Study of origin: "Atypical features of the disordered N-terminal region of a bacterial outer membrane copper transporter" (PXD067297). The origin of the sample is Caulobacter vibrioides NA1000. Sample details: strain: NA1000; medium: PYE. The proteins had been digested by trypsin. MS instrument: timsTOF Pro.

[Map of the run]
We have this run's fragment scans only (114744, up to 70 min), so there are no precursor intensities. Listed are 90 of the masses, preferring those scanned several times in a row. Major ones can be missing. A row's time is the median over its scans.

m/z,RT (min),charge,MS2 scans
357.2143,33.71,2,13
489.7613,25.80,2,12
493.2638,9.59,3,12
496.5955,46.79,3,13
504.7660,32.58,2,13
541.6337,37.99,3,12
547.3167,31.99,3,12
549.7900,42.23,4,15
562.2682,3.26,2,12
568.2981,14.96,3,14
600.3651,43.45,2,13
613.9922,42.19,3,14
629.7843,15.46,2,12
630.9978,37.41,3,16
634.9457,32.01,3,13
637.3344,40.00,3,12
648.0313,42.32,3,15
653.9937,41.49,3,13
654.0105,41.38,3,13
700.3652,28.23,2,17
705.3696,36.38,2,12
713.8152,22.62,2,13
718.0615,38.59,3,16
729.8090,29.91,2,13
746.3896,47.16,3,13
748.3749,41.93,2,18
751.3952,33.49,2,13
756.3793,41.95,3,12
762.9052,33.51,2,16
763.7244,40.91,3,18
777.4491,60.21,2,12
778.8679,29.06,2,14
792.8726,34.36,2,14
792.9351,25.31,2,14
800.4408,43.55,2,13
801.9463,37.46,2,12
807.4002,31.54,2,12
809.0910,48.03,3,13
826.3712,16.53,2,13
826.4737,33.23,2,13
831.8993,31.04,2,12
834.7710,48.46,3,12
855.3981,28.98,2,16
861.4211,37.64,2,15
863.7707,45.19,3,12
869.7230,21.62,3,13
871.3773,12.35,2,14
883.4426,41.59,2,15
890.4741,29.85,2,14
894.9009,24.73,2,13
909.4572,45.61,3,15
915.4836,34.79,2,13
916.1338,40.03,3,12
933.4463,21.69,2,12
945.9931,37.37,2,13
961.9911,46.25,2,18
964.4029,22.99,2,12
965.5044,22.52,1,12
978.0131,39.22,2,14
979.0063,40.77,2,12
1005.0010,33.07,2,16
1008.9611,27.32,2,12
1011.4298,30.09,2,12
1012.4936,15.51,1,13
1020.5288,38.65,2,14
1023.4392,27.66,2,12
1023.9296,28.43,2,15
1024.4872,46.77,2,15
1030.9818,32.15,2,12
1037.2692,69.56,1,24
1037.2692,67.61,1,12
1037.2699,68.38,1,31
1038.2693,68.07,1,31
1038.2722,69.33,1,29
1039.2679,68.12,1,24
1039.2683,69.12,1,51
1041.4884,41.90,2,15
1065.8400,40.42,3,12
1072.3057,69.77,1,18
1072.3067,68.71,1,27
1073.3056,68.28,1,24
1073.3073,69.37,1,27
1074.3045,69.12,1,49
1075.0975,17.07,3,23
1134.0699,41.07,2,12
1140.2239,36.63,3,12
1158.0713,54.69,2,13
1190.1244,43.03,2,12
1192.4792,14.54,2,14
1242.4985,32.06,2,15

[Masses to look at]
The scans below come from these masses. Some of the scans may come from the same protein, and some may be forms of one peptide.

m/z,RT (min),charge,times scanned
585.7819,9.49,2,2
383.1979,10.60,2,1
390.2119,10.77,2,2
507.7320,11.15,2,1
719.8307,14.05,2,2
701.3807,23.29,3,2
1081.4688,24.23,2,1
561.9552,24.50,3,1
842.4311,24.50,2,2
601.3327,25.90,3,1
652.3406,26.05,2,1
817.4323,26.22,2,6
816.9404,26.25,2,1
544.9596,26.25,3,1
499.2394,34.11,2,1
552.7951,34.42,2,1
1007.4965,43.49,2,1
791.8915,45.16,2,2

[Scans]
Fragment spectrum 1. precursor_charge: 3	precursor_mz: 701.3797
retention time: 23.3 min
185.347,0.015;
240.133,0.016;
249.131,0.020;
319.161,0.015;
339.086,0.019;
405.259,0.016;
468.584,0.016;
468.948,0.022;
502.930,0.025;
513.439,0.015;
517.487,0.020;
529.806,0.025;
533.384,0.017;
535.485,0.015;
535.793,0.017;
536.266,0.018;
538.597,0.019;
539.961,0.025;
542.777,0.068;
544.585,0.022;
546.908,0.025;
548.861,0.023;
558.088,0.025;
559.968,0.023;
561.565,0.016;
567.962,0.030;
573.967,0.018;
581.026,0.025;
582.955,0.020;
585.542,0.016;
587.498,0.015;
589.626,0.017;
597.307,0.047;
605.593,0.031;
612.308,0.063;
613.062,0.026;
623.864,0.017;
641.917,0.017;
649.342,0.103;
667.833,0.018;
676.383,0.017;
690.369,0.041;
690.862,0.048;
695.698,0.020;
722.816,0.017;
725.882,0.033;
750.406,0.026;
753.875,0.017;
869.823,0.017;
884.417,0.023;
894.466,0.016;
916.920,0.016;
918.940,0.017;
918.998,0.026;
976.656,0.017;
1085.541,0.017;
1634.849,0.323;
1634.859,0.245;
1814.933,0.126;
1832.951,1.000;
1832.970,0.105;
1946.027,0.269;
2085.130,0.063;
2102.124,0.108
Top candidate: GVIPTPSAPAKPPEAQGGKDGK [good, 90%]
Source protein: Exported protein (CCNA_01521, A0A0H3C6U0)
Assignments:
185.347,0.015 (?);
240.133,0.016 (int. APA);
249.131,0.020 (?);
319.161,0.015 (y3);
339.086,0.019 (?);
405.259,0.016 (?);
468.584,0.016 (?);
468.948,0.022 (?);
502.930,0.025 (?);
513.439,0.015 (?);
517.487,0.020 (?);
529.806,0.025 (?);
533.384,0.017 (?);
535.485,0.015 (?);
535.793,0.017 (?);
536.266,0.018 (?);
538.597,0.019 (?);
539.961,0.025 (?);
542.777,0.068 (?);
544.585,0.022 (?);
546.908,0.025 (?);
548.861,0.023 (?);
558.088,0.025 (?);
559.968,0.023 (?);
561.565,0.016 (?);
567.962,0.030 (?);
573.967,0.018 (?);
581.026,0.025 (?);
582.955,0.020 (?);
585.542,0.016 (?);
587.498,0.015 (?);
589.626,0.017 (?);
597.307,0.047 (?);
605.593,0.031 (?);
612.308,0.063 (?);
613.062,0.026 (?);
623.864,0.017 (?);
641.917,0.017 (?);
649.342,0.103 (?);
667.833,0.018 (?);
676.383,0.017 (?);
690.369,0.041 (y14²⁺);
690.862,0.048 (?);
695.698,0.020 (prec-NH3³⁺);
722.816,0.017 (?);
725.882,0.033 (y15²⁺);
750.406,0.026 (?);
753.875,0.017 (?);
869.823,0.017 (?);
884.417,0.023 (?);
894.466,0.016 (?);
916.920,0.016 (?);
918.940,0.017 (?);
918.998,0.026 (?);
976.656,0.017 (?);
1085.541,0.017 (?);
1634.849,0.323 (y17);
1634.859,0.245 (?);
1814.933,0.126 (y19-H2O);
1832.951,1.000 (y19);
1832.970,0.105 (?);
1946.027,0.269 (y20);
2085.130,0.063 (?);
2102.124,0.108 (prec)

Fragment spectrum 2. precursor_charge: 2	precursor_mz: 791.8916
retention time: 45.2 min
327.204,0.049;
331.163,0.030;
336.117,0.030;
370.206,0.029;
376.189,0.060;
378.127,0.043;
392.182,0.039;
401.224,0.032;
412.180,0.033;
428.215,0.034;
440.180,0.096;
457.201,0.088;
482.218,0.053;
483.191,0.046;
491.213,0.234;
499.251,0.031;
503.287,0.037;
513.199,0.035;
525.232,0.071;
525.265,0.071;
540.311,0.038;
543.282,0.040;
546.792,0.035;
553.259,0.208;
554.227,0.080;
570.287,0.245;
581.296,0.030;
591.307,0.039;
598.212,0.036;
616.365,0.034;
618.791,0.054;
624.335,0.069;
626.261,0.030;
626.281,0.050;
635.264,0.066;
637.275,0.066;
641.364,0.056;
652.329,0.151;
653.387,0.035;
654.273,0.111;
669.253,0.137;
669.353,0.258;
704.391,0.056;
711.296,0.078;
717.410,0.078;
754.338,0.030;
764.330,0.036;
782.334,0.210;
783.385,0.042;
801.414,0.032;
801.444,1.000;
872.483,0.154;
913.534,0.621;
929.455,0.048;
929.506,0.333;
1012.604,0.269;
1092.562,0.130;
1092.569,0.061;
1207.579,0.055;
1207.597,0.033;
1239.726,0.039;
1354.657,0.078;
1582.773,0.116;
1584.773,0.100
Top candidate: LDFDYGAPLSDTLR [firm, 99%]
Source protein: TonB-dependent receptor SucA (CCNA_01194, A0A0H3C7C3)
Assignments:
327.204,0.049 (?);
331.163,0.030 (?);
336.117,0.030 (int. DYG);
370.206,0.029 (?);
376.189,0.060 (b3);
378.127,0.043 (int. DFD);
392.182,0.039 (?);
401.224,0.032 (y7²⁺);
412.180,0.033 (?);
428.215,0.034 (?);
440.180,0.096 (?);
457.201,0.088 (?);
482.218,0.053 (?);
483.191,0.046 (?);
491.213,0.234 (b4);
499.251,0.031 (?);
503.287,0.037 (?);
513.199,0.035 (?);
525.232,0.071 (?);
525.265,0.071 (?);
540.311,0.038 (?);
543.282,0.040 (?);
546.792,0.035 (y10²⁺);
553.259,0.208 (?);
554.227,0.080 (?);
570.287,0.245 (?);
581.296,0.030 (?);
591.307,0.039 (y5);
598.212,0.036 (?);
616.365,0.034 (?);
618.791,0.054 (?);
624.335,0.069 (?);
626.261,0.030 (?);
626.281,0.050 (a5);
635.264,0.066 (?);
637.275,0.066 (?);
641.364,0.056 (?);
652.329,0.151 (?);
653.387,0.035 (?);
654.273,0.111 (b5);
669.253,0.137 (?);
669.353,0.258 (?);
704.391,0.056 (y6);
711.296,0.078 (b6);
717.410,0.078 (?);
754.338,0.030 (a7);
764.330,0.036 (b7-H2O);
782.334,0.210 (b7);
783.385,0.042 (prec-NH3²⁺);
801.414,0.032 (?);
801.444,1.000 (y7);
872.483,0.154 (y8);
913.534,0.621 (?);
929.455,0.048 (?);
929.506,0.333 (y9);
1012.604,0.269 (?);
1092.562,0.130 (?);
1092.569,0.061 (y10);
1207.579,0.055 (?);
1207.597,0.033 (y11);
1239.726,0.039 (?);
1354.657,0.078 (y12);
1582.773,0.116 (prec);
1584.773,0.100 (?)
Likely interfering peptide: AAAENLVPVTLELGGK [z=2] - b5 (457.201) | b6 (570.287) | y6 (616.365) | b7 (669.353) | y7 (717.410) | y9 (913.534) | y10 (1012.604) | y12 (1239.726)

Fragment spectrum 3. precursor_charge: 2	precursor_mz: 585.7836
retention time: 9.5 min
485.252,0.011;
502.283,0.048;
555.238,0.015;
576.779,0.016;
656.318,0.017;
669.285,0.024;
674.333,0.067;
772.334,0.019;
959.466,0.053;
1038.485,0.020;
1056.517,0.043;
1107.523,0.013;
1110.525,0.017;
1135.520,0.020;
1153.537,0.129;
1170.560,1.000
Top candidate: NPGLDGDGNRR [tentative, 45%]; NPGIDGDGNRR [tentative, 45%]
Source protein: TonB-dependent receptor SucA (CCNA_01194, A0A0H3C7C3)
Assignments (best match):
485.252,0.011 (y4-NH3);
502.283,0.048 (y4);
555.238,0.015 (?);
576.779,0.016 (prec-H2O²⁺);
656.318,0.017 (y6-H2O);
669.285,0.024 (b7);
674.333,0.067 (y6);
772.334,0.019 (y7-NH3);
959.466,0.053 (y9);
1038.485,0.020 (?);
1056.517,0.043 (y10);
1107.523,0.013 (?);
1110.525,0.017 (?);
1135.520,0.020 (?);
1153.537,0.129 (?);
1170.560,1.000 (prec)

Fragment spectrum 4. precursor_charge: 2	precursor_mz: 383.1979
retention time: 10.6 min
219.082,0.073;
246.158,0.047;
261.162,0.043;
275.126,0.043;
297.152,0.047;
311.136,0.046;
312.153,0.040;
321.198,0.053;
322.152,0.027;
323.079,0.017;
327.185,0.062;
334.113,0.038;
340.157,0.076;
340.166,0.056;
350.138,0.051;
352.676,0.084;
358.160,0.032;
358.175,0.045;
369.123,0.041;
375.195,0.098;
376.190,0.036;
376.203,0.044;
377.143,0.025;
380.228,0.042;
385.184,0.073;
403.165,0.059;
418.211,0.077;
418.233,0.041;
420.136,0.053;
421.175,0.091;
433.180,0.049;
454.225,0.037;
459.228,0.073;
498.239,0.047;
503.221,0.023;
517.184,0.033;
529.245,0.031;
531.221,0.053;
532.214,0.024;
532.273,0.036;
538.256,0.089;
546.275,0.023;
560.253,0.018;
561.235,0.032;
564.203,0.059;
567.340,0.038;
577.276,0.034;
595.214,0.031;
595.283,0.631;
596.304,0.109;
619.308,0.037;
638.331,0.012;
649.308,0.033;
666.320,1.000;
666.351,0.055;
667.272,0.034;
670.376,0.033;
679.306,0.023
Top candidate: VAGYEAR [firm, 99%]
Source protein: Exported protein (CCNA_01521, A0A0H3C6U0)
Assignments:
219.082,0.073 (?);
246.158,0.047 (y2);
261.162,0.043 (?);
275.126,0.043 (?);
297.152,0.047 (?);
311.136,0.046 (?);
312.153,0.040 (?);
321.198,0.053 (?);
322.152,0.027 (?);
323.079,0.017 (?);
327.185,0.062 (?);
334.113,0.038 (?);
340.157,0.076 (?);
340.166,0.056 (?);
350.138,0.051 (?);
352.676,0.084 (?);
358.160,0.032 (?);
358.175,0.045 (y3-NH3);
369.123,0.041 (?);
375.195,0.098 (y3);
376.190,0.036 (?);
376.203,0.044 (?);
377.143,0.025 (?);
380.228,0.042 (?);
385.184,0.073 (?);
403.165,0.059 (?);
418.211,0.077 (?);
418.233,0.041 (?);
420.136,0.053 (?);
421.175,0.091 (int. AGYE);
433.180,0.049 (?);
454.225,0.037 (?);
459.228,0.073 (?);
498.239,0.047 (?);
503.221,0.023 (?);
517.184,0.033 (?);
529.245,0.031 (?);
531.221,0.053 (?);
532.214,0.024 (?);
532.273,0.036 (?);
538.256,0.089 (y4);
546.275,0.023 (?);
560.253,0.018 (?);
561.235,0.032 (?);
564.203,0.059 (?);
567.340,0.038 (?);
577.276,0.034 (y5-H2O);
595.214,0.031 (?);
595.283,0.631 (y5);
596.304,0.109 (?);
619.308,0.037 (?);
638.331,0.012 (?);
649.308,0.033 (?);
666.320,1.000 (y6);
666.351,0.055 (?);
667.272,0.034 (?);
670.376,0.033 (?);
679.306,0.023 (?)

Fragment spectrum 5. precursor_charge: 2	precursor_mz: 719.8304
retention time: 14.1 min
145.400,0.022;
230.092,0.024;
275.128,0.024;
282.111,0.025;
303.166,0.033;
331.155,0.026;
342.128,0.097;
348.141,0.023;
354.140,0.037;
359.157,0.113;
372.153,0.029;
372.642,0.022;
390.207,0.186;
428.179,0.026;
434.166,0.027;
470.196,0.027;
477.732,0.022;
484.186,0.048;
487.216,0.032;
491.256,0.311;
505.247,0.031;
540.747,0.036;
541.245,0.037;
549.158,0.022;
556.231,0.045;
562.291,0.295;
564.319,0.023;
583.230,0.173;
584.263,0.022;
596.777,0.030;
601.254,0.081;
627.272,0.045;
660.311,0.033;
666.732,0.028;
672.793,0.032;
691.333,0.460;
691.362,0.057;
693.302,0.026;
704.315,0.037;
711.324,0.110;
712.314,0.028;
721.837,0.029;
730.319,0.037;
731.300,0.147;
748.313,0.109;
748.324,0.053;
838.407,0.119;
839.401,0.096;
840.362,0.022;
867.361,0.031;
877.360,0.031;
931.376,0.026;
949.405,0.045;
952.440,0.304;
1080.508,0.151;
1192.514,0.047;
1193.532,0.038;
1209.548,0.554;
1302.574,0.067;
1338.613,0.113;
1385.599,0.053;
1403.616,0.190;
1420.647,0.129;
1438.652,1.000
Top candidate: TQEQNFEATSQR [firm, 99%]
Source protein: TonB-dependent receptor SucA (CCNA_01194, A0A0H3C7C3)
Assignments:
145.400,0.022 (?);
230.092,0.024 (?);
275.128,0.024 (?);
282.111,0.025 (?);
303.166,0.033 (?);
331.155,0.026 (a3);
342.128,0.097 (b3-NH3);
348.141,0.023 (?);
354.140,0.037 (?);
359.157,0.113 (b3);
372.153,0.029 (?);
372.642,0.022 (?);
390.207,0.186 (y3);
428.179,0.026 (?);
434.166,0.027 (?);
470.196,0.027 (b4-NH3);
477.732,0.022 (?);
484.186,0.048 (?);
487.216,0.032 (b4);
491.256,0.311 (y4);
505.247,0.031 (?);
540.747,0.036 (y9²⁺);
541.245,0.037 (y9²⁺+i);
549.158,0.022 (?);
556.231,0.045 (?);
562.291,0.295 (y5);
564.319,0.023 (?);
583.230,0.173 (?);
584.263,0.022 (?);
596.777,0.030 (?);
601.254,0.081 (b5);
627.272,0.045 (?);
660.311,0.033 (y11-H2O²⁺);
666.732,0.028 (?);
672.793,0.032 (?);
691.333,0.460 (y6);
691.362,0.057 (?);
693.302,0.026 (?);
704.315,0.037 (?);
711.324,0.110 (prec-NH3²⁺);
712.314,0.028 (?);
721.837,0.029 (?);
730.319,0.037 (b6-H2O);
731.300,0.147 (b6-NH3);
748.313,0.109 (?);
748.324,0.053 (b6);
838.407,0.119 (y7);
839.401,0.096 (?);
840.362,0.022 (?);
867.361,0.031 (?);
877.360,0.031 (b7);
931.376,0.026 (b8-NH3);
949.405,0.045 (?);
952.440,0.304 (y8);
1080.508,0.151 (y9);
1192.514,0.047 (y10-NH3);
1193.532,0.038 (?);
1209.548,0.554 (y10);
1302.574,0.067 (?);
1338.613,0.113 (?);
1385.599,0.053 (?);
1403.616,0.190 (?);
1420.647,0.129 (?);
1438.652,1.000 (prec)

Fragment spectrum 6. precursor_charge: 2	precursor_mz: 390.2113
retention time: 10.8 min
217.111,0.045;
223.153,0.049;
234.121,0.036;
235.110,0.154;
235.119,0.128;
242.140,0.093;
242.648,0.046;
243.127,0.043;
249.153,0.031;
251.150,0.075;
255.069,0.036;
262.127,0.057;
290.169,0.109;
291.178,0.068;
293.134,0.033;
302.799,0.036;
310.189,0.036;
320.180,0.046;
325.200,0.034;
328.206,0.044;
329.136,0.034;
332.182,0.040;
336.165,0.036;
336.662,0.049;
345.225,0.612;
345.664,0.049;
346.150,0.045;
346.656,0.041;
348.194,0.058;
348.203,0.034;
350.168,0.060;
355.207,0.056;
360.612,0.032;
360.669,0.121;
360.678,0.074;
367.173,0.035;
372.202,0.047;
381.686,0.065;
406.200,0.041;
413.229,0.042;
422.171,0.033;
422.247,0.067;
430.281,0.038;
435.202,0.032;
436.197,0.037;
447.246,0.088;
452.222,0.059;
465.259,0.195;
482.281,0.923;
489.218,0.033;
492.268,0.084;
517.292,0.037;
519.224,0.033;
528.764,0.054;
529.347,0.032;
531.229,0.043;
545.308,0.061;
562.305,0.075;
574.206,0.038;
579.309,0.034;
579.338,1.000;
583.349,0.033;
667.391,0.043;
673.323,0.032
Top candidate: AEPHLGR [fair, 70%]; other [speculative, 30%]
Source protein: Exported protein (CCNA_01521, A0A0H3C6U0), if the peptide is right
Assignments:
217.111,0.045 (?);
223.153,0.049 (?);
234.121,0.036 (?);
235.110,0.154 (?);
235.119,0.128 (int. PH);
242.140,0.093 (?);
242.648,0.046 (?);
243.127,0.043 (?);
249.153,0.031 (?);
251.150,0.075 (int. HL);
255.069,0.036 (?);
262.127,0.057 (?);
290.169,0.109 (y5²⁺);
291.178,0.068 (?);
293.134,0.033 (?);
302.799,0.036 (?);
310.189,0.036 (?);
320.180,0.046 (?);
325.200,0.034 (?);
328.206,0.044 (?);
329.136,0.034 (?);
332.182,0.040 (?);
336.165,0.036 (?);
336.662,0.049 (?);
345.225,0.612 (y3);
345.664,0.049 (?);
346.150,0.045 (?);
346.656,0.041 (?);
348.194,0.058 (?);
348.203,0.034 (int. PHL);
350.168,0.060 (?);
355.207,0.056 (?);
360.612,0.032 (?);
360.669,0.121 (?);
360.678,0.074 (?);
367.173,0.035 (?);
372.202,0.047 (?);
381.686,0.065 (?);
406.200,0.041 (?);
413.229,0.042 (?);
422.171,0.033 (?);
422.247,0.067 (?);
430.281,0.038 (?);
435.202,0.032 (b4);
436.197,0.037 (?);
447.246,0.088 (?);
452.222,0.059 (?);
465.259,0.195 (y4-NH3);
482.281,0.923 (y4);
489.218,0.033 (?);
492.268,0.084 (?);
517.292,0.037 (?);
519.224,0.033 (?);
528.764,0.054 (?);
529.347,0.032 (?);
531.229,0.043 (?);
545.308,0.061 (?);
562.305,0.075 (y5-NH3);
574.206,0.038 (?);
579.309,0.034 (?);
579.338,1.000 (y5);
583.349,0.033 (?);
667.391,0.043 (?);
673.323,0.032 (?)

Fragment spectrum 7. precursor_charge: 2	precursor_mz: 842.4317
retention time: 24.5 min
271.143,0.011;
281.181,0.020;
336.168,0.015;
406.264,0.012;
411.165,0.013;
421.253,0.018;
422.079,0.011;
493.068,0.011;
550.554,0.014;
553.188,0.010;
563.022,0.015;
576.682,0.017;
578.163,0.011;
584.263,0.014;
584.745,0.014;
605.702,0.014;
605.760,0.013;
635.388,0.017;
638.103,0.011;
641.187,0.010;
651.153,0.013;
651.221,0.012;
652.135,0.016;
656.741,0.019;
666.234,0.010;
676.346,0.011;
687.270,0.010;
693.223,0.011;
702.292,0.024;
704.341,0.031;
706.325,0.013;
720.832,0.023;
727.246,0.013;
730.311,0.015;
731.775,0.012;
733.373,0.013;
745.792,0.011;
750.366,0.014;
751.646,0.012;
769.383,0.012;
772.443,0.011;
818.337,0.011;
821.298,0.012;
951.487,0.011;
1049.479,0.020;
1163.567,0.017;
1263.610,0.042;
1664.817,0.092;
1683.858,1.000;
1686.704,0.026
Top candidate: IGHLTINSDGETAEVK [good, 90%]
Source protein: Exported protein (CCNA_01521, A0A0H3C6U0)
Assignments:
271.143,0.011 (?);
281.181,0.020 (?);
336.168,0.015 (?);
406.264,0.012 (?);
411.165,0.013 (?);
421.253,0.018 (b4);
422.079,0.011 (?);
493.068,0.011 (?);
550.554,0.014 (?);
553.188,0.010 (?);
563.022,0.015 (?);
576.682,0.017 (?);
578.163,0.011 (?);
584.263,0.014 (?);
584.745,0.014 (?);
605.702,0.014 (?);
605.760,0.013 (?);
635.388,0.017 (b6);
638.103,0.011 (?);
641.187,0.010 (?);
651.153,0.013 (?);
651.221,0.012 (?);
652.135,0.016 (?);
656.741,0.019 (?);
666.234,0.010 (?);
676.346,0.011 (y6);
687.270,0.010 (?);
693.223,0.011 (?);
702.292,0.024 (?);
704.341,0.031 (?);
706.325,0.013 (?);
720.832,0.023 (?);
727.246,0.013 (?);
730.311,0.015 (?);
731.775,0.012 (?);
733.373,0.013 (y7);
745.792,0.011 (?);
750.366,0.014 (?);
751.646,0.012 (?);
769.383,0.012 (b15²⁺);
772.443,0.011 (?);
818.337,0.011 (?);
821.298,0.012 (?);
951.487,0.011 (b9);
1049.479,0.020 (y10);
1163.567,0.017 (?);
1263.610,0.042 (y12);
1664.817,0.092 (?);
1683.858,1.000 (prec);
1686.704,0.026 (?)

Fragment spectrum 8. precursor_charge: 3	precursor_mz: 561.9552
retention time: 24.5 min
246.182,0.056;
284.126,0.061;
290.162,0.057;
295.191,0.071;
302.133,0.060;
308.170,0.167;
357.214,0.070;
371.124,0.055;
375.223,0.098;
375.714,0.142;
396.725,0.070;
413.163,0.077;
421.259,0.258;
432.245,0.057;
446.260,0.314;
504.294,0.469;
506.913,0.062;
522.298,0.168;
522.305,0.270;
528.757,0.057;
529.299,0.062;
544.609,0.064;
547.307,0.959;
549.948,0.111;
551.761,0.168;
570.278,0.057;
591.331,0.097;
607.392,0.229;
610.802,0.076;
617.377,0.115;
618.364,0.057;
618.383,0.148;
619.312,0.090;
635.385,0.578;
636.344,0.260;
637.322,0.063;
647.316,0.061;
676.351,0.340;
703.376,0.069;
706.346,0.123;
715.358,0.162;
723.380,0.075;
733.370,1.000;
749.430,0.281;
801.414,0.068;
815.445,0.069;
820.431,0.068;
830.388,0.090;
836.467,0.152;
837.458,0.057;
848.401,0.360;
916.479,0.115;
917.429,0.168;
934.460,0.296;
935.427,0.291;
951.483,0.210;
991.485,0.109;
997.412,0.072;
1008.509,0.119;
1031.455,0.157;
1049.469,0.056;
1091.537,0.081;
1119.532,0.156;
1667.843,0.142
Same neutral mass as scan 7, in a different charge state and at about the same time. Recurring here: scan 7's b4, b6, b9, y6, y7 and y10.
Top candidate: IGHLTINSDGETAEVK [firm, 99%]
Source protein: Exported protein (CCNA_01521, A0A0H3C6U0)
Assignments:
246.182,0.056 (y2);
284.126,0.061 (int. ETA-H2O);
290.162,0.057 (b3-H2O);
295.191,0.071 (?);
302.133,0.060 (int. ETA);
308.170,0.167 (b3);
357.214,0.070 (y3-H2O);
371.124,0.055 (?);
375.223,0.098 (y3);
375.714,0.142 (?);
396.725,0.070 (?);
413.163,0.077 (?);
421.259,0.258 (b4);
432.245,0.057 (?);
446.260,0.314 (y4);
504.294,0.469 (b5-H2O);
506.913,0.062 (?);
522.298,0.168 (?);
522.305,0.270 (b5);
528.757,0.057 (?);
529.299,0.062 (y5-H2O);
544.609,0.064 (?);
547.307,0.959 (y5);
549.948,0.111 (?);
551.761,0.168 (?);
570.278,0.057 (?);
591.331,0.097 (?);
607.392,0.229 (a6);
610.802,0.076 (b12-H2O²⁺);
617.377,0.115 (b6-H2O);
618.364,0.057 (?);
618.383,0.148 (?);
619.312,0.090 (?);
635.385,0.578 (b6);
636.344,0.260 (?);
637.322,0.063 (?);
647.316,0.061 (?);
676.351,0.340 (y6);
703.376,0.069 (?);
706.346,0.123 (?);
715.358,0.162 (y7-H2O);
723.380,0.075 (?);
733.370,1.000 (y7);
749.430,0.281 (b7);
801.414,0.068 (?);
815.445,0.069 (?);
820.431,0.068 (?);
830.388,0.090 (y8-H2O);
836.467,0.152 (b8);
837.458,0.057 (?);
848.401,0.360 (y8);
916.479,0.115 (?);
917.429,0.168 (y9-H2O);
934.460,0.296 (b9-NH3);
935.427,0.291 (y9);
951.483,0.210 (b9);
991.485,0.109 (b10-NH3);
997.412,0.072 (?);
1008.509,0.119 (b10);
1031.455,0.157 (y10-H2O);
1049.469,0.056 (y10);
1091.537,0.081 (?);
1119.532,0.156 (b11-H2O);
1667.843,0.142 (?)

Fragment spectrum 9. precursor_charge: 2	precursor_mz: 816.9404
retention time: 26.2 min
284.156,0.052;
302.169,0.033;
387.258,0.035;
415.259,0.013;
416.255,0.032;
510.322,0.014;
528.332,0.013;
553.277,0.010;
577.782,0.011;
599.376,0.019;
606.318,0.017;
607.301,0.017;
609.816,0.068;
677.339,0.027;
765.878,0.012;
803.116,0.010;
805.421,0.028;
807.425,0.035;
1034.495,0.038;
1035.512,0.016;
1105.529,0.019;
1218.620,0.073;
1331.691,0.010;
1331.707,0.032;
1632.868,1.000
Top candidate: STLILANDKAPNGYR [good, 90%]
Source protein: Exported protein (CCNA_01521, A0A0H3C6U0)
Assignments:
284.156,0.052 (b3-H2O);
302.169,0.033 (b3);
387.258,0.035 (a4);
415.259,0.013 (b4);
416.255,0.032 (?);
510.322,0.014 (b5-H2O);
528.332,0.013 (b5);
553.277,0.010 (y10²⁺);
577.782,0.011 (?);
599.376,0.019 (b6);
606.318,0.017 (?);
607.301,0.017 (?);
609.816,0.068 (y11²⁺);
677.339,0.027 (y6);
765.878,0.012 (?);
803.116,0.010 (?);
805.421,0.028 (y7);
807.425,0.035 (?);
1034.495,0.038 (y9);
1035.512,0.016 (?);
1105.529,0.019 (y10);
1218.620,0.073 (y11);
1331.691,0.010 (?);
1331.707,0.032 (y12);
1632.868,1.000 (prec)

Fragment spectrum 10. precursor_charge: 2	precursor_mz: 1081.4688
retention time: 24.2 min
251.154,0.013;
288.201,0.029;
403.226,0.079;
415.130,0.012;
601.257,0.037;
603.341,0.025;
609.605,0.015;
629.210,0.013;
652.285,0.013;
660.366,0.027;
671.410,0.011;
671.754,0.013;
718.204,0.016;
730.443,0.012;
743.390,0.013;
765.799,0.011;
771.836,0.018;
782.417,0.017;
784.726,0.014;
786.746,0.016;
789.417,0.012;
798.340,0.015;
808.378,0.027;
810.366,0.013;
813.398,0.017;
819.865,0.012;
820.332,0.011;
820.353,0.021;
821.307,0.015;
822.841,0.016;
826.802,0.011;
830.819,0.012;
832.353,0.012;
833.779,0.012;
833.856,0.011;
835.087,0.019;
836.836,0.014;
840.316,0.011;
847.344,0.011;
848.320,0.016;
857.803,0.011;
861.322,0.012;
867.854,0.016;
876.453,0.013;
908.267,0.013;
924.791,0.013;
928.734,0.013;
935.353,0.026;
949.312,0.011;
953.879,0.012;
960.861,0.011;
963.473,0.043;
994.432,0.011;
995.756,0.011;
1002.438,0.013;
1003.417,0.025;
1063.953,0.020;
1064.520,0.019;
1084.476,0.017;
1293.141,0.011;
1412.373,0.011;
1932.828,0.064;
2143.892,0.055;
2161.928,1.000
Top candidate: SAAADGQSC(+57.02)SYTSSEGTVDLR [firm, 99%]
Source protein: Exported protein (CCNA_01521, A0A0H3C6U0)
Assignments:
251.154,0.013 (?);
288.201,0.029 (y2);
403.226,0.079 (y3);
415.130,0.012 (?);
601.257,0.037 (b7);
603.341,0.025 (y5);
609.605,0.015 (?);
629.210,0.013 (?);
652.285,0.013 (?);
660.366,0.027 (y6);
671.410,0.011 (?);
671.754,0.013 (?);
718.204,0.016 (?);
730.443,0.012 (?);
743.390,0.013 (?);
765.799,0.011 (?);
771.836,0.018 (?);
782.417,0.017 (?);
784.726,0.014 (?);
786.746,0.016 (?);
789.417,0.012 (y7);
798.340,0.015 (?);
808.378,0.027 (?);
810.366,0.013 (?);
813.398,0.017 (?);
819.865,0.012 (?);
820.332,0.011 (?);
820.353,0.021 (?);
821.307,0.015 (?);
822.841,0.016 (?);
826.802,0.011 (?);
830.819,0.012 (?);
832.353,0.012 (?);
833.779,0.012 (?);
833.856,0.011 (?);
835.087,0.019 (?);
836.836,0.014 (?);
840.316,0.011 (?);
847.344,0.011 (?);
848.320,0.016 (b9);
857.803,0.011 (?);
861.322,0.012 (?);
867.854,0.016 (?);
876.453,0.013 (y8);
908.267,0.013 (?);
924.791,0.013 (?);
928.734,0.013 (?);
935.353,0.026 (b10);
949.312,0.011 (?);
953.879,0.012 (?);
960.861,0.011 (?);
963.473,0.043 (y9);
994.432,0.011 (?);
995.756,0.011 (?);
1002.438,0.013 (y19²⁺);
1003.417,0.025 (?);
1063.953,0.020 (?);
1064.520,0.019 (y10);
1084.476,0.017 (?);
1293.141,0.011 (?);
1412.373,0.011 (?);
1932.828,0.064 (y18);
2143.892,0.055 (?);
2161.928,1.000 (prec)

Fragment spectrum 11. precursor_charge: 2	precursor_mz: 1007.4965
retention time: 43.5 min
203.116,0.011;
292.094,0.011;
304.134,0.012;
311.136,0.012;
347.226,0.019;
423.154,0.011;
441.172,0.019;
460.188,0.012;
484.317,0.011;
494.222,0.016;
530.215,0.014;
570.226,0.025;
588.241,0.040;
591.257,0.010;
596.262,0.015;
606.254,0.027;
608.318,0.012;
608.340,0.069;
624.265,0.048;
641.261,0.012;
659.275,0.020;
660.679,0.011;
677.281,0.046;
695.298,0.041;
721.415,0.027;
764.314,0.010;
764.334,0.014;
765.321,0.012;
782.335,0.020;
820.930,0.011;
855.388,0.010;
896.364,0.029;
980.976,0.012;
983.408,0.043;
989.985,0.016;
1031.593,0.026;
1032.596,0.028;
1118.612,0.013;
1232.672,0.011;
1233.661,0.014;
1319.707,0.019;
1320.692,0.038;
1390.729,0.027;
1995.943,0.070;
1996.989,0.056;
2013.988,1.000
Top candidate: GGSSSTFASNSPGGVINFISK [good, 90%]
Source protein: TonB-dependent receptor SucA (CCNA_01194, A0A0H3C7C3)
Assignments:
203.116,0.011 (?);
292.094,0.011 (?);
304.134,0.012 (?);
311.136,0.012 (?);
347.226,0.019 (y3);
423.154,0.011 (?);
441.172,0.019 (?);
460.188,0.012 (?);
484.317,0.011 (?);
494.222,0.016 (?);
530.215,0.014 (?);
570.226,0.025 (?);
588.241,0.040 (?);
591.257,0.010 (?);
596.262,0.015 (?);
606.254,0.027 (b7-H2O);
608.318,0.012 (y12-NH3²⁺);
608.340,0.069 (y5);
624.265,0.048 (b7);
641.261,0.012 (?);
659.275,0.020 (?);
660.679,0.011 (?);
677.281,0.046 (b8-H2O);
695.298,0.041 (b8);
721.415,0.027 (y6);
764.314,0.010 (b9-H2O);
764.334,0.014 (?);
765.321,0.012 (?);
782.335,0.020 (b9);
820.930,0.011 (?);
855.388,0.010 (?);
896.364,0.029 (b10);
980.976,0.012 (?);
983.408,0.043 (b11);
989.985,0.016 (?);
1031.593,0.026 (y10);
1032.596,0.028 (y10+i);
1118.612,0.013 (y11);
1232.672,0.011 (y12);
1233.661,0.014 (?);
1319.707,0.019 (y13);
1320.692,0.038 (?);
1390.729,0.027 (y14);
1995.943,0.070 (?);
1996.989,0.056 (?);
2013.988,1.000 (prec)

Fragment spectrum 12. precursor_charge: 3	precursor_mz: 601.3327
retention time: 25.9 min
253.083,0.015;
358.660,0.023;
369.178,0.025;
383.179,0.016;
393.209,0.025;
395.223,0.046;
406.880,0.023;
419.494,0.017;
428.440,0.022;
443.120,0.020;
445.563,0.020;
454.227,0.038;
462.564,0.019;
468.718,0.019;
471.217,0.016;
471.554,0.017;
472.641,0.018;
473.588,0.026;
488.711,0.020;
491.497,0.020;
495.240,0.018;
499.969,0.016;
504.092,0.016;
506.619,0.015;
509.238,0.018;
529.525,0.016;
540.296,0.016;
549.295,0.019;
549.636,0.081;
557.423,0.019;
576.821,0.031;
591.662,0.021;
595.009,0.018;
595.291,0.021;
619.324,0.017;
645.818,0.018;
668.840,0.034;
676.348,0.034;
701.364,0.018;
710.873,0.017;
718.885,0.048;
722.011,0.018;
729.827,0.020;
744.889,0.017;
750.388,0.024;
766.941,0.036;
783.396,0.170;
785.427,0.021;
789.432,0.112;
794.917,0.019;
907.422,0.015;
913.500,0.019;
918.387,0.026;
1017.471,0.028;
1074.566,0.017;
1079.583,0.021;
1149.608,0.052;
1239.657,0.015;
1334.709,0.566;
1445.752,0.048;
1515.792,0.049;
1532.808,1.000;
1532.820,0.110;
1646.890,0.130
Against scan 1, this peptide measures about 300.14 Da lighter. Shifted by that mass, divided by the ion's charge: that scan's y14²⁺ to 540.296 (y11²⁺ here), y17 to 1334.709 (y14 here), y19 to 1532.808 (y16 here).
Top candidate: GVIPTPSAPAKPPEAQGGK [good, 90%]
Source protein: Exported protein (CCNA_01521, A0A0H3C6U0)
Assignments:
253.083,0.015 (?);
358.660,0.023 (?);
369.178,0.025 (?);
383.179,0.016 (?);
393.209,0.025 (?);
395.223,0.046 (?);
406.880,0.023 (?);
419.494,0.017 (?);
428.440,0.022 (?);
443.120,0.020 (?);
445.563,0.020 (?);
454.227,0.038 (int. PTPSA);
462.564,0.019 (?);
468.718,0.019 (?);
471.217,0.016 (?);
471.554,0.017 (?);
472.641,0.018 (?);
473.588,0.026 (?);
488.711,0.020 (?);
491.497,0.020 (?);
495.240,0.018 (?);
499.969,0.016 (?);
504.092,0.016 (?);
506.619,0.015 (?);
509.238,0.018 (?);
529.525,0.016 (?);
540.296,0.016 (y11²⁺);
549.295,0.019 (?);
549.636,0.081 (?);
557.423,0.019 (?);
576.821,0.031 (?);
591.662,0.021 (?);
595.009,0.018 (?);
595.291,0.021 (?);
619.324,0.017 (y13²⁺);
645.818,0.018 (?);
668.840,0.034 (?);
676.348,0.034 (?);
701.364,0.018 (?);
710.873,0.017 (?);
718.885,0.048 (?);
722.011,0.018 (?);
729.827,0.020 (?);
744.889,0.017 (?);
750.388,0.024 (?);
766.941,0.036 (?);
783.396,0.170 (y8);
785.427,0.021 (?);
789.432,0.112 (?);
794.917,0.019 (?);
907.422,0.015 (?);
913.500,0.019 (?);
918.387,0.026 (?);
1017.471,0.028 (?);
1074.566,0.017 (?);
1079.583,0.021 (y11);
1149.608,0.052 (?);
1239.657,0.015 (?);
1334.709,0.566 (y14);
1445.752,0.048 (?);
1515.792,0.049 (y16-NH3);
1532.808,1.000 (y16);
1532.820,0.110 (?);
1646.890,0.130 (?)

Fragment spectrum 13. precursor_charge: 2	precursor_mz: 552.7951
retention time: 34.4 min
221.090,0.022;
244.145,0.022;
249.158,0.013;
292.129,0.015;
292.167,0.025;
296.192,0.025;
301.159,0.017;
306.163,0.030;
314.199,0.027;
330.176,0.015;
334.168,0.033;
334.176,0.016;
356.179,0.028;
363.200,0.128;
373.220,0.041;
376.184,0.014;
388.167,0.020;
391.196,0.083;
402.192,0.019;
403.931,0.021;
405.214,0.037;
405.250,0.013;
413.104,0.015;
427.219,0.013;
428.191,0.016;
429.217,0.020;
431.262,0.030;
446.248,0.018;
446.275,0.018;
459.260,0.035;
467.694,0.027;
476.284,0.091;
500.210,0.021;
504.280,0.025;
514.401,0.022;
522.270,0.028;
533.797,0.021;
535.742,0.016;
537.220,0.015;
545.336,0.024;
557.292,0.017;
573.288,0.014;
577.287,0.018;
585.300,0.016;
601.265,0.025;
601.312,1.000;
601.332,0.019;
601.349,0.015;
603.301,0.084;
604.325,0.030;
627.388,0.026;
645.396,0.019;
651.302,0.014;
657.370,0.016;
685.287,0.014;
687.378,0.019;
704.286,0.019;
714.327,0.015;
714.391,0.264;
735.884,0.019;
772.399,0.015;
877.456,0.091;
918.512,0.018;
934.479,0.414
Top candidate: AVGYLPMPTR [firm, 99%]
Source protein: TonB-dependent receptor SucA (CCNA_01194, A0A0H3C7C3)
Assignments:
221.090,0.022 (int. GY);
244.145,0.022 (?);
249.158,0.013 (?);
292.129,0.015 (?);
292.167,0.025 (?);
296.192,0.025 (?);
301.159,0.017 (y5²⁺);
306.163,0.030 (?);
314.199,0.027 (?);
330.176,0.015 (?);
334.168,0.033 (?);
334.176,0.016 (int. GYL);
356.179,0.028 (?);
363.200,0.128 (a4);
373.220,0.041 (y3);
376.184,0.014 (?);
388.167,0.020 (?);
391.196,0.083 (b4);
402.192,0.019 (?);
403.931,0.021 (?);
405.214,0.037 (?);
405.250,0.013 (?);
413.104,0.015 (?);
427.219,0.013 (?);
428.191,0.016 (?);
429.217,0.020 (?);
431.262,0.030 (?);
446.248,0.018 (?);
446.275,0.018 (?);
459.260,0.035 (?);
467.694,0.027 (?);
476.284,0.091 (a5);
500.210,0.021 (?);
504.280,0.025 (b5);
514.401,0.022 (?);
522.270,0.028 (?);
533.797,0.021 (?);
535.742,0.016 (?);
537.220,0.015 (?);
545.336,0.024 (?);
557.292,0.017 (?);
573.288,0.014 (?);
577.287,0.018 (?);
585.300,0.016 (?);
601.265,0.025 (?);
601.312,1.000 (y5);
601.332,0.019 (b6);
601.349,0.015 (?);
603.301,0.084 (?);
604.325,0.030 (?);
627.388,0.026 (?);
645.396,0.019 (?);
651.302,0.014 (?);
657.370,0.016 (?);
685.287,0.014 (?);
687.378,0.019 (?);
704.286,0.019 (?);
714.327,0.015 (?);
714.391,0.264 (y6);
735.884,0.019 (?);
772.399,0.015 (?);
877.456,0.091 (y7);
918.512,0.018 (?);
934.479,0.414 (y8)

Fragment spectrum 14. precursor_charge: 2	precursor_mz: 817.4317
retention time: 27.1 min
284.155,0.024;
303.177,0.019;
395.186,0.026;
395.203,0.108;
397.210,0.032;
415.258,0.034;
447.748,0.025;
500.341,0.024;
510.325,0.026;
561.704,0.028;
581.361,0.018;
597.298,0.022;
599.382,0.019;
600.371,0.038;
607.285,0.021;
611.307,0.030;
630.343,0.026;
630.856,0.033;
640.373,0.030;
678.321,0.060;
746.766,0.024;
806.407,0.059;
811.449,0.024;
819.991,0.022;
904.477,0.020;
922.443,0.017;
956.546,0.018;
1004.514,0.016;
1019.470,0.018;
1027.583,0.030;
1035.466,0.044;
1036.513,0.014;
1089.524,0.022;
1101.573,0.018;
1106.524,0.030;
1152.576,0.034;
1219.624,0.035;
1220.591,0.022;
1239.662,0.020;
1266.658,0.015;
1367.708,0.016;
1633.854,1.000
Relative to scan 9, this peptide measures about 0.98 Da heavier. Recurring here: that scan's b4 and b6. Shifted by that mass: scan 9's y6 to 678.321, y7 to 806.407, y10 to 1106.524, y11 to 1219.624.
Top candidate: STLILANDKAPN(+0.98)GYR [firm, 98%]
Source protein: Exported protein (CCNA_01521, A0A0H3C6U0)
Assignments:
284.155,0.024 (?);
303.177,0.019 (?);
395.186,0.026 (?);
395.203,0.108 (y3);
397.210,0.032 (?);
415.258,0.034 (b4);
447.748,0.025 (?);
500.341,0.024 (?);
510.325,0.026 (b5-H2O);
561.704,0.028 (?);
581.361,0.018 (b6-H2O);
597.298,0.022 (?);
599.382,0.019 (b6);
600.371,0.038 (?);
607.285,0.021 (y5);
611.307,0.030 (?);
630.343,0.026 (?);
630.856,0.033 (?);
640.373,0.030 (?);
678.321,0.060 (y6);
746.766,0.024 (?);
806.407,0.059 (y7);
811.449,0.024 (?);
819.991,0.022 (?);
904.477,0.020 (?);
922.443,0.017 (?);
956.546,0.018 (b9);
1004.514,0.016 (?);
1019.470,0.018 (?);
1027.583,0.030 (b10);
1035.466,0.044 (?);
1036.513,0.014 (?);
1089.524,0.022 (?);
1101.573,0.018 (?);
1106.524,0.030 (y10);
1152.576,0.034 (?);
1219.624,0.035 (y11);
1220.591,0.022 (?);
1239.662,0.020 (b12);
1266.658,0.015 (?);
1367.708,0.016 (?);
1633.854,1.000 (prec)

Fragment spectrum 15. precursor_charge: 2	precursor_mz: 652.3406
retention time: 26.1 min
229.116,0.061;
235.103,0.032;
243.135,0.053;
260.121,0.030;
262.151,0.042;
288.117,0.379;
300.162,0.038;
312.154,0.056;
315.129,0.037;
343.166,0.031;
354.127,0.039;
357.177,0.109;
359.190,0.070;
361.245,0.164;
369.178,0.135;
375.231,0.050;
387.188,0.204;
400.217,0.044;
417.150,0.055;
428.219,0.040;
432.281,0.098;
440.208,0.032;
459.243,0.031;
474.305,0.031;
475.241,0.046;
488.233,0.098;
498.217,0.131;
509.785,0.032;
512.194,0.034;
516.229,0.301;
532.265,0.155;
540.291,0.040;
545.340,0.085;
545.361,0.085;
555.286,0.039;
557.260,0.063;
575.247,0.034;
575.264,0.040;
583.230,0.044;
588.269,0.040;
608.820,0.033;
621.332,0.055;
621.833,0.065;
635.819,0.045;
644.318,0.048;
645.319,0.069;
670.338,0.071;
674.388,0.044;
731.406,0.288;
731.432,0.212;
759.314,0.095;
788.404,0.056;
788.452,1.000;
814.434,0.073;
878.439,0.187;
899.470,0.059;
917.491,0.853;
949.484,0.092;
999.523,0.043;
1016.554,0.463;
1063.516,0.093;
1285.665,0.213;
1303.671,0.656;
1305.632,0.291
Top candidate: TGEVEGGEIALTK [firm, 99%]
Source protein: TonB-dependent receptor SucA (CCNA_01194, A0A0H3C7C3)
Assignments:
229.116,0.061 (int. EV);
235.103,0.032 (?);
243.135,0.053 (?);
260.121,0.030 (a3);
262.151,0.042 (?);
288.117,0.379 (b3);
300.162,0.038 (?);
312.154,0.056 (?);
315.129,0.037 (?);
343.166,0.031 (?);
354.127,0.039 (?);
357.177,0.109 (?);
359.190,0.070 (a4);
361.245,0.164 (y3);
369.178,0.135 (b4-H2O);
375.231,0.050 (?);
387.188,0.204 (b4);
400.217,0.044 (?);
417.150,0.055 (?);
428.219,0.040 (?);
432.281,0.098 (y4);
440.208,0.032 (?);
459.243,0.031 (y9²⁺);
474.305,0.031 (?);
475.241,0.046 (?);
488.233,0.098 (a5);
498.217,0.131 (b5-H2O);
509.785,0.032 (?);
512.194,0.034 (?);
516.229,0.301 (b5);
532.265,0.155 (?);
540.291,0.040 (?);
545.340,0.085 (?);
545.361,0.085 (y5);
555.286,0.039 (?);
557.260,0.063 (?);
575.247,0.034 (?);
575.264,0.040 (?);
583.230,0.044 (?);
588.269,0.040 (?);
608.820,0.033 (?);
621.332,0.055 (?);
621.833,0.065 (?);
635.819,0.045 (?);
644.318,0.048 (?);
645.319,0.069 (?);
670.338,0.071 (?);
674.388,0.044 (?);
731.406,0.288 (?);
731.432,0.212 (y7);
759.314,0.095 (b8);
788.404,0.056 (?);
788.452,1.000 (y8);
814.434,0.073 (?);
878.439,0.187 (?);
899.470,0.059 (y9-H2O);
917.491,0.853 (y9);
949.484,0.092 (?);
999.523,0.043 (y10-NH3);
1016.554,0.463 (y10);
1063.516,0.093 (?);
1285.665,0.213 (?);
1303.671,0.656 (prec);
1305.632,0.291 (?)
Likely interfering peptide: LENAM(+15.99)GEAVISR [z=2] - b2 (243.135) | y2 (262.151) | b3 (357.177) | y4 (474.305) | y5 (545.340) | b5 (575.247) | y7 (731.406) | y8 (878.439) | y10 (1063.516)

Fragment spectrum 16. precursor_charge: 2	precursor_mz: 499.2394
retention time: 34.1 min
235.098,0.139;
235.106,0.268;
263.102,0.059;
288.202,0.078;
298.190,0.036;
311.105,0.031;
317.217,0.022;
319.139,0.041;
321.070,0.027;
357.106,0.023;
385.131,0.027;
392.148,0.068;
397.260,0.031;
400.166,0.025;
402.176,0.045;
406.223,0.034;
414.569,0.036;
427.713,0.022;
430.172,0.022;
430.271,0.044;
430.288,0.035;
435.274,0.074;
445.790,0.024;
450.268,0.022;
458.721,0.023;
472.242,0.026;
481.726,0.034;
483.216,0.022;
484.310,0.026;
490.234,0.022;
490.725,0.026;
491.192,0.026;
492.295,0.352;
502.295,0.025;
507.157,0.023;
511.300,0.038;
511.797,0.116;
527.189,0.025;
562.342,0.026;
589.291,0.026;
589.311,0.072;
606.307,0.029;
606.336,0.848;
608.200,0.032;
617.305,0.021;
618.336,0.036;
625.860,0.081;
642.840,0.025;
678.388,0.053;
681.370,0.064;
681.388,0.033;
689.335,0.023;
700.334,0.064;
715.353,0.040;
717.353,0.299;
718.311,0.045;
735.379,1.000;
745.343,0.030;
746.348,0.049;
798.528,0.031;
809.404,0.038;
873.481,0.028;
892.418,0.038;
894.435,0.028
Top candidate: DFENGFIR [firm, 99%]
Source protein: TonB-dependent receptor SucA (CCNA_01194, A0A0H3C7C3)
Assignments:
235.098,0.139 (?);
235.106,0.268 (a2);
263.102,0.059 (b2);
288.202,0.078 (y2);
298.190,0.036 (?);
311.105,0.031 (?);
317.217,0.022 (?);
319.139,0.041 (int. NGF);
321.070,0.027 (?);
357.106,0.023 (?);
385.131,0.027 (?);
392.148,0.068 (b3);
397.260,0.031 (?);
400.166,0.025 (?);
402.176,0.045 (?);
406.223,0.034 (?);
414.569,0.036 (?);
427.713,0.022 (?);
430.172,0.022 (?);
430.271,0.044 (?);
430.288,0.035 (?);
435.274,0.074 (y3);
445.790,0.024 (?);
450.268,0.022 (?);
458.721,0.023 (?);
472.242,0.026 (?);
481.726,0.034 (?);
483.216,0.022 (?);
484.310,0.026 (?);
490.234,0.022 (prec-H2O²⁺);
490.725,0.026 (prec-NH3²⁺);
491.192,0.026 (?);
492.295,0.352 (y4);
502.295,0.025 (?);
507.157,0.023 (?);
511.300,0.038 (?);
511.797,0.116 (?);
527.189,0.025 (?);
562.342,0.026 (?);
589.291,0.026 (?);
589.311,0.072 (y5-NH3);
606.307,0.029 (?);
606.336,0.848 (y5);
608.200,0.032 (?);
617.305,0.021 (?);
618.336,0.036 (?);
625.860,0.081 (?);
642.840,0.025 (?);
678.388,0.053 (?);
681.370,0.064 (?);
681.388,0.033 (?);
689.335,0.023 (?);
700.334,0.064 (?);
715.353,0.040 (?);
717.353,0.299 (?);
718.311,0.045 (?);
735.379,1.000 (y6);
745.343,0.030 (?);
746.348,0.049 (?);
798.528,0.031 (?);
809.404,0.038 (?);
873.481,0.028 (?);
892.418,0.038 (?);
894.435,0.028 (?)

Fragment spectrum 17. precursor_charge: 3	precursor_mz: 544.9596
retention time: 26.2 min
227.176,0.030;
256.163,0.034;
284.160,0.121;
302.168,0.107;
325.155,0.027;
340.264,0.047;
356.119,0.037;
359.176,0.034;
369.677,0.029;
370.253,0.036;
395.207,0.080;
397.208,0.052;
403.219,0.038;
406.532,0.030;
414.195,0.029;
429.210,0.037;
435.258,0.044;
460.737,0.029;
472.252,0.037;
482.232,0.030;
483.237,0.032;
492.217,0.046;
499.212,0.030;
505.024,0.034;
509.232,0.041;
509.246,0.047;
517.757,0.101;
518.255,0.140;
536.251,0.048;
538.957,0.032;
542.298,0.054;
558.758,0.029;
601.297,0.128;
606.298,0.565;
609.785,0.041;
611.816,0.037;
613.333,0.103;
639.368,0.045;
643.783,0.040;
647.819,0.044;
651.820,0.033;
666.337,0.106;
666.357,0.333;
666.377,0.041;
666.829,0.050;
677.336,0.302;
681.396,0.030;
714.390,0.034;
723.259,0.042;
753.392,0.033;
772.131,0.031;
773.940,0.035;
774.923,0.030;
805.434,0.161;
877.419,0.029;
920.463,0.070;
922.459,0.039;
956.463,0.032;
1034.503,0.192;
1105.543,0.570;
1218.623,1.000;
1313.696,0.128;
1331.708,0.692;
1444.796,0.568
Same neutral mass as scan 9, at another charge and at about the same time. Recurring here: scan 9's b3, y6, y7, y9, y10, y11 and y12.
Top candidate: STLILANDKAPNGYR [firm, 99%]
Source protein: Exported protein (CCNA_01521, A0A0H3C6U0)
Assignments:
227.176,0.030 (int. LI);
256.163,0.034 (?);
284.160,0.121 (b3-H2O);
302.168,0.107 (b3);
325.155,0.027 (?);
340.264,0.047 (?);
356.119,0.037 (?);
359.176,0.034 (?);
369.677,0.029 (?);
370.253,0.036 (?);
395.207,0.080 (y3);
397.208,0.052 (?);
403.219,0.038 (y7²⁺);
406.532,0.030 (?);
414.195,0.029 (int. LAND);
429.210,0.037 (int. ANDK);
435.258,0.044 (?);
460.737,0.029 (y8²⁺);
472.252,0.037 (?);
482.232,0.030 (?);
483.237,0.032 (?);
492.217,0.046 (y4-NH3);
499.212,0.030 (?);
505.024,0.034 (?);
509.232,0.041 (?);
509.246,0.047 (y4);
517.757,0.101 (y9²⁺);
518.255,0.140 (?);
536.251,0.048 (?);
538.957,0.032 (prec-H2O³⁺);
542.298,0.054 (?);
558.758,0.029 (?);
601.297,0.128 (y11-NH3²⁺);
606.298,0.565 (y5);
609.785,0.041 (?);
611.816,0.037 (?);
613.333,0.103 (?);
639.368,0.045 (?);
643.783,0.040 (?);
647.819,0.044 (?);
651.820,0.033 (?);
666.337,0.106 (?);
666.357,0.333 (y12²⁺);
666.377,0.041 (?);
666.829,0.050 (?);
677.336,0.302 (y6);
681.396,0.030 (?);
714.390,0.034 (y13-NH3²⁺);
723.259,0.042 (?);
753.392,0.033 (?);
772.131,0.031 (?);
773.940,0.035 (?);
774.923,0.030 (?);
805.434,0.161 (y7);
877.419,0.029 (?);
920.463,0.070 (y8);
922.459,0.039 (?);
956.463,0.032 (?);
1034.503,0.192 (y9);
1105.543,0.570 (y10);
1218.623,1.000 (y11);
1313.696,0.128 (y12-H2O);
1331.708,0.692 (y12);
1444.796,0.568 (y13)

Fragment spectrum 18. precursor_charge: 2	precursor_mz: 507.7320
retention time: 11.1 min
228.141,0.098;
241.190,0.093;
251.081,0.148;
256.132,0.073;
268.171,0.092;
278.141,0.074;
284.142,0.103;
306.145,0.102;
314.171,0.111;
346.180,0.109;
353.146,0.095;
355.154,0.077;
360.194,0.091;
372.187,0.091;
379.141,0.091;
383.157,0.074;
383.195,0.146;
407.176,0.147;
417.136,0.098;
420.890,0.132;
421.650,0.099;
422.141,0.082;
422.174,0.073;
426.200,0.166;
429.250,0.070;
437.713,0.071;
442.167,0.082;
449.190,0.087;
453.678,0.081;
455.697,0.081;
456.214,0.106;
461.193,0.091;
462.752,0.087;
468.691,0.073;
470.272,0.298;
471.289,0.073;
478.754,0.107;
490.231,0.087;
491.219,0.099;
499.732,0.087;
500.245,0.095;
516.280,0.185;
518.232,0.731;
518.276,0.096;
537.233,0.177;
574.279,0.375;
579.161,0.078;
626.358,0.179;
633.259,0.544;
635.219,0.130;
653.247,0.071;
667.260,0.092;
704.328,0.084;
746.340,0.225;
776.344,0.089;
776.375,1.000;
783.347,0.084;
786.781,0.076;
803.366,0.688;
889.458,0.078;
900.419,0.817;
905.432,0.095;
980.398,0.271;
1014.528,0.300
Top candidate: NPGLDGDGNR [tentative, 50%]; NPGIDGDGNR [tentative, 50%]
Source protein: TonB-dependent receptor SucA (CCNA_01194, A0A0H3C7C3)
Assignments (best match):
228.141,0.098 (?);
241.190,0.093 (?);
251.081,0.148 (?);
256.132,0.073 (?);
268.171,0.092 (?);
278.141,0.074 (?);
284.142,0.103 (?);
306.145,0.102 (?);
314.171,0.111 (?);
346.180,0.109 (y3);
353.146,0.095 (?);
355.154,0.077 (?);
360.194,0.091 (?);
372.187,0.091 (?);
379.141,0.091 (?);
383.157,0.074 (?);
383.195,0.146 (int. PGLD);
407.176,0.147 (?);
417.136,0.098 (?);
420.890,0.132 (?);
421.650,0.099 (?);
422.141,0.082 (?);
422.174,0.073 (?);
426.200,0.166 (?);
429.250,0.070 (?);
437.713,0.071 (?);
442.167,0.082 (?);
449.190,0.087 (?);
453.678,0.081 (?);
455.697,0.081 (?);
456.214,0.106 (?);
461.193,0.091 (?);
462.752,0.087 (?);
468.691,0.073 (?);
470.272,0.298 (?);
471.289,0.073 (?);
478.754,0.107 (?);
490.231,0.087 (?);
491.219,0.099 (?);
499.732,0.087 (?);
500.245,0.095 (?);
516.280,0.185 (?);
518.232,0.731 (y5);
518.276,0.096 (?);
537.233,0.177 (b6-NH3);
574.279,0.375 (?);
579.161,0.078 (?);
626.358,0.179 (?);
633.259,0.544 (y6);
635.219,0.130 (?);
653.247,0.071 (?);
667.260,0.092 (?);
704.328,0.084 (?);
746.340,0.225 (y7);
776.344,0.089 (?);
776.375,1.000 (?);
783.347,0.084 (?);
786.781,0.076 (?);
803.366,0.688 (y8);
889.458,0.078 (?);
900.419,0.817 (y9);
905.432,0.095 (?);
980.398,0.271 (?);
1014.528,0.300 (?)

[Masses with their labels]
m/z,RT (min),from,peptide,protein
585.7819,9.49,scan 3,NPGLDGDGNRR (I or L uncertain),TonB-dependent receptor SucA (A0A0H3C7C3)
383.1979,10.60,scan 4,VAGYEAR,Exported protein (A0A0H3C6U0)
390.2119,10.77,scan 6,AEPHLGR (uncertain),"Exported protein (A0A0H3C6U0), if the peptide is right"
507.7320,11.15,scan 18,NPGLDGDGNR (I or L uncertain),TonB-dependent receptor SucA (A0A0H3C7C3)
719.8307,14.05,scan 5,TQEQNFEATSQR,TonB-dependent receptor SucA (A0A0H3C7C3)
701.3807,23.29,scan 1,GVIPTPSAPAKPPEAQGGKDGK,Exported protein (A0A0H3C6U0)
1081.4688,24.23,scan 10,SAAADGQSC(+57.02)SYTSSEGTVDLR,Exported protein (A0A0H3C6U0)
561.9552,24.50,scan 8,IGHLTINSDGETAEVK,Exported protein (A0A0H3C6U0)
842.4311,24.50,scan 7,IGHLTINSDGETAEVK,Exported protein (A0A0H3C6U0)
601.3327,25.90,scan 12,GVIPTPSAPAKPPEAQGGK,Exported protein (A0A0H3C6U0)
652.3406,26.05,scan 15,TGEVEGGEIALTK,TonB-dependent receptor SucA (A0A0H3C7C3)
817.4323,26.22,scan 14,STLILANDKAPN(+0.98)GYR,Exported protein (A0A0H3C6U0)
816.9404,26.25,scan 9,STLILANDKAPNGYR,Exported protein (A0A0H3C6U0)
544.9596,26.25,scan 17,STLILANDKAPNGYR,Exported protein (A0A0H3C6U0)
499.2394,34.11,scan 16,DFENGFIR,TonB-dependent receptor SucA (A0A0H3C7C3)
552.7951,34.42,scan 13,AVGYLPMPTR,TonB-dependent receptor SucA (A0A0H3C7C3)
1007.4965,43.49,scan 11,GGSSSTFASNSPGGVINFISK,TonB-dependent receptor SucA (A0A0H3C7C3)
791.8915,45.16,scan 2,LDFDYGAPLSDTLR,TonB-dependent receptor SucA (A0A0H3C7C3)

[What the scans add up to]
- Scans 1, 4, 7, 8, 9, 10, 12, 14 and 17: 6 peptides of Exported protein (CCNA_01521, A0A0H3C6U0). These scans cover residues 61-81, 103-124, 147-162 and 212-233 of its 271 residues. Scan 6 may belong here too.
- Scans 2, 3, 5, 11, 13, 15, 16 and 18: 8 peptides of TonB-dependent receptor SucA (CCNA_01194, A0A0H3C7C3). These scans cover residues 151-184, 193-206, 239-246, 256-265, 296-306 and 648-659 of its 817 residues.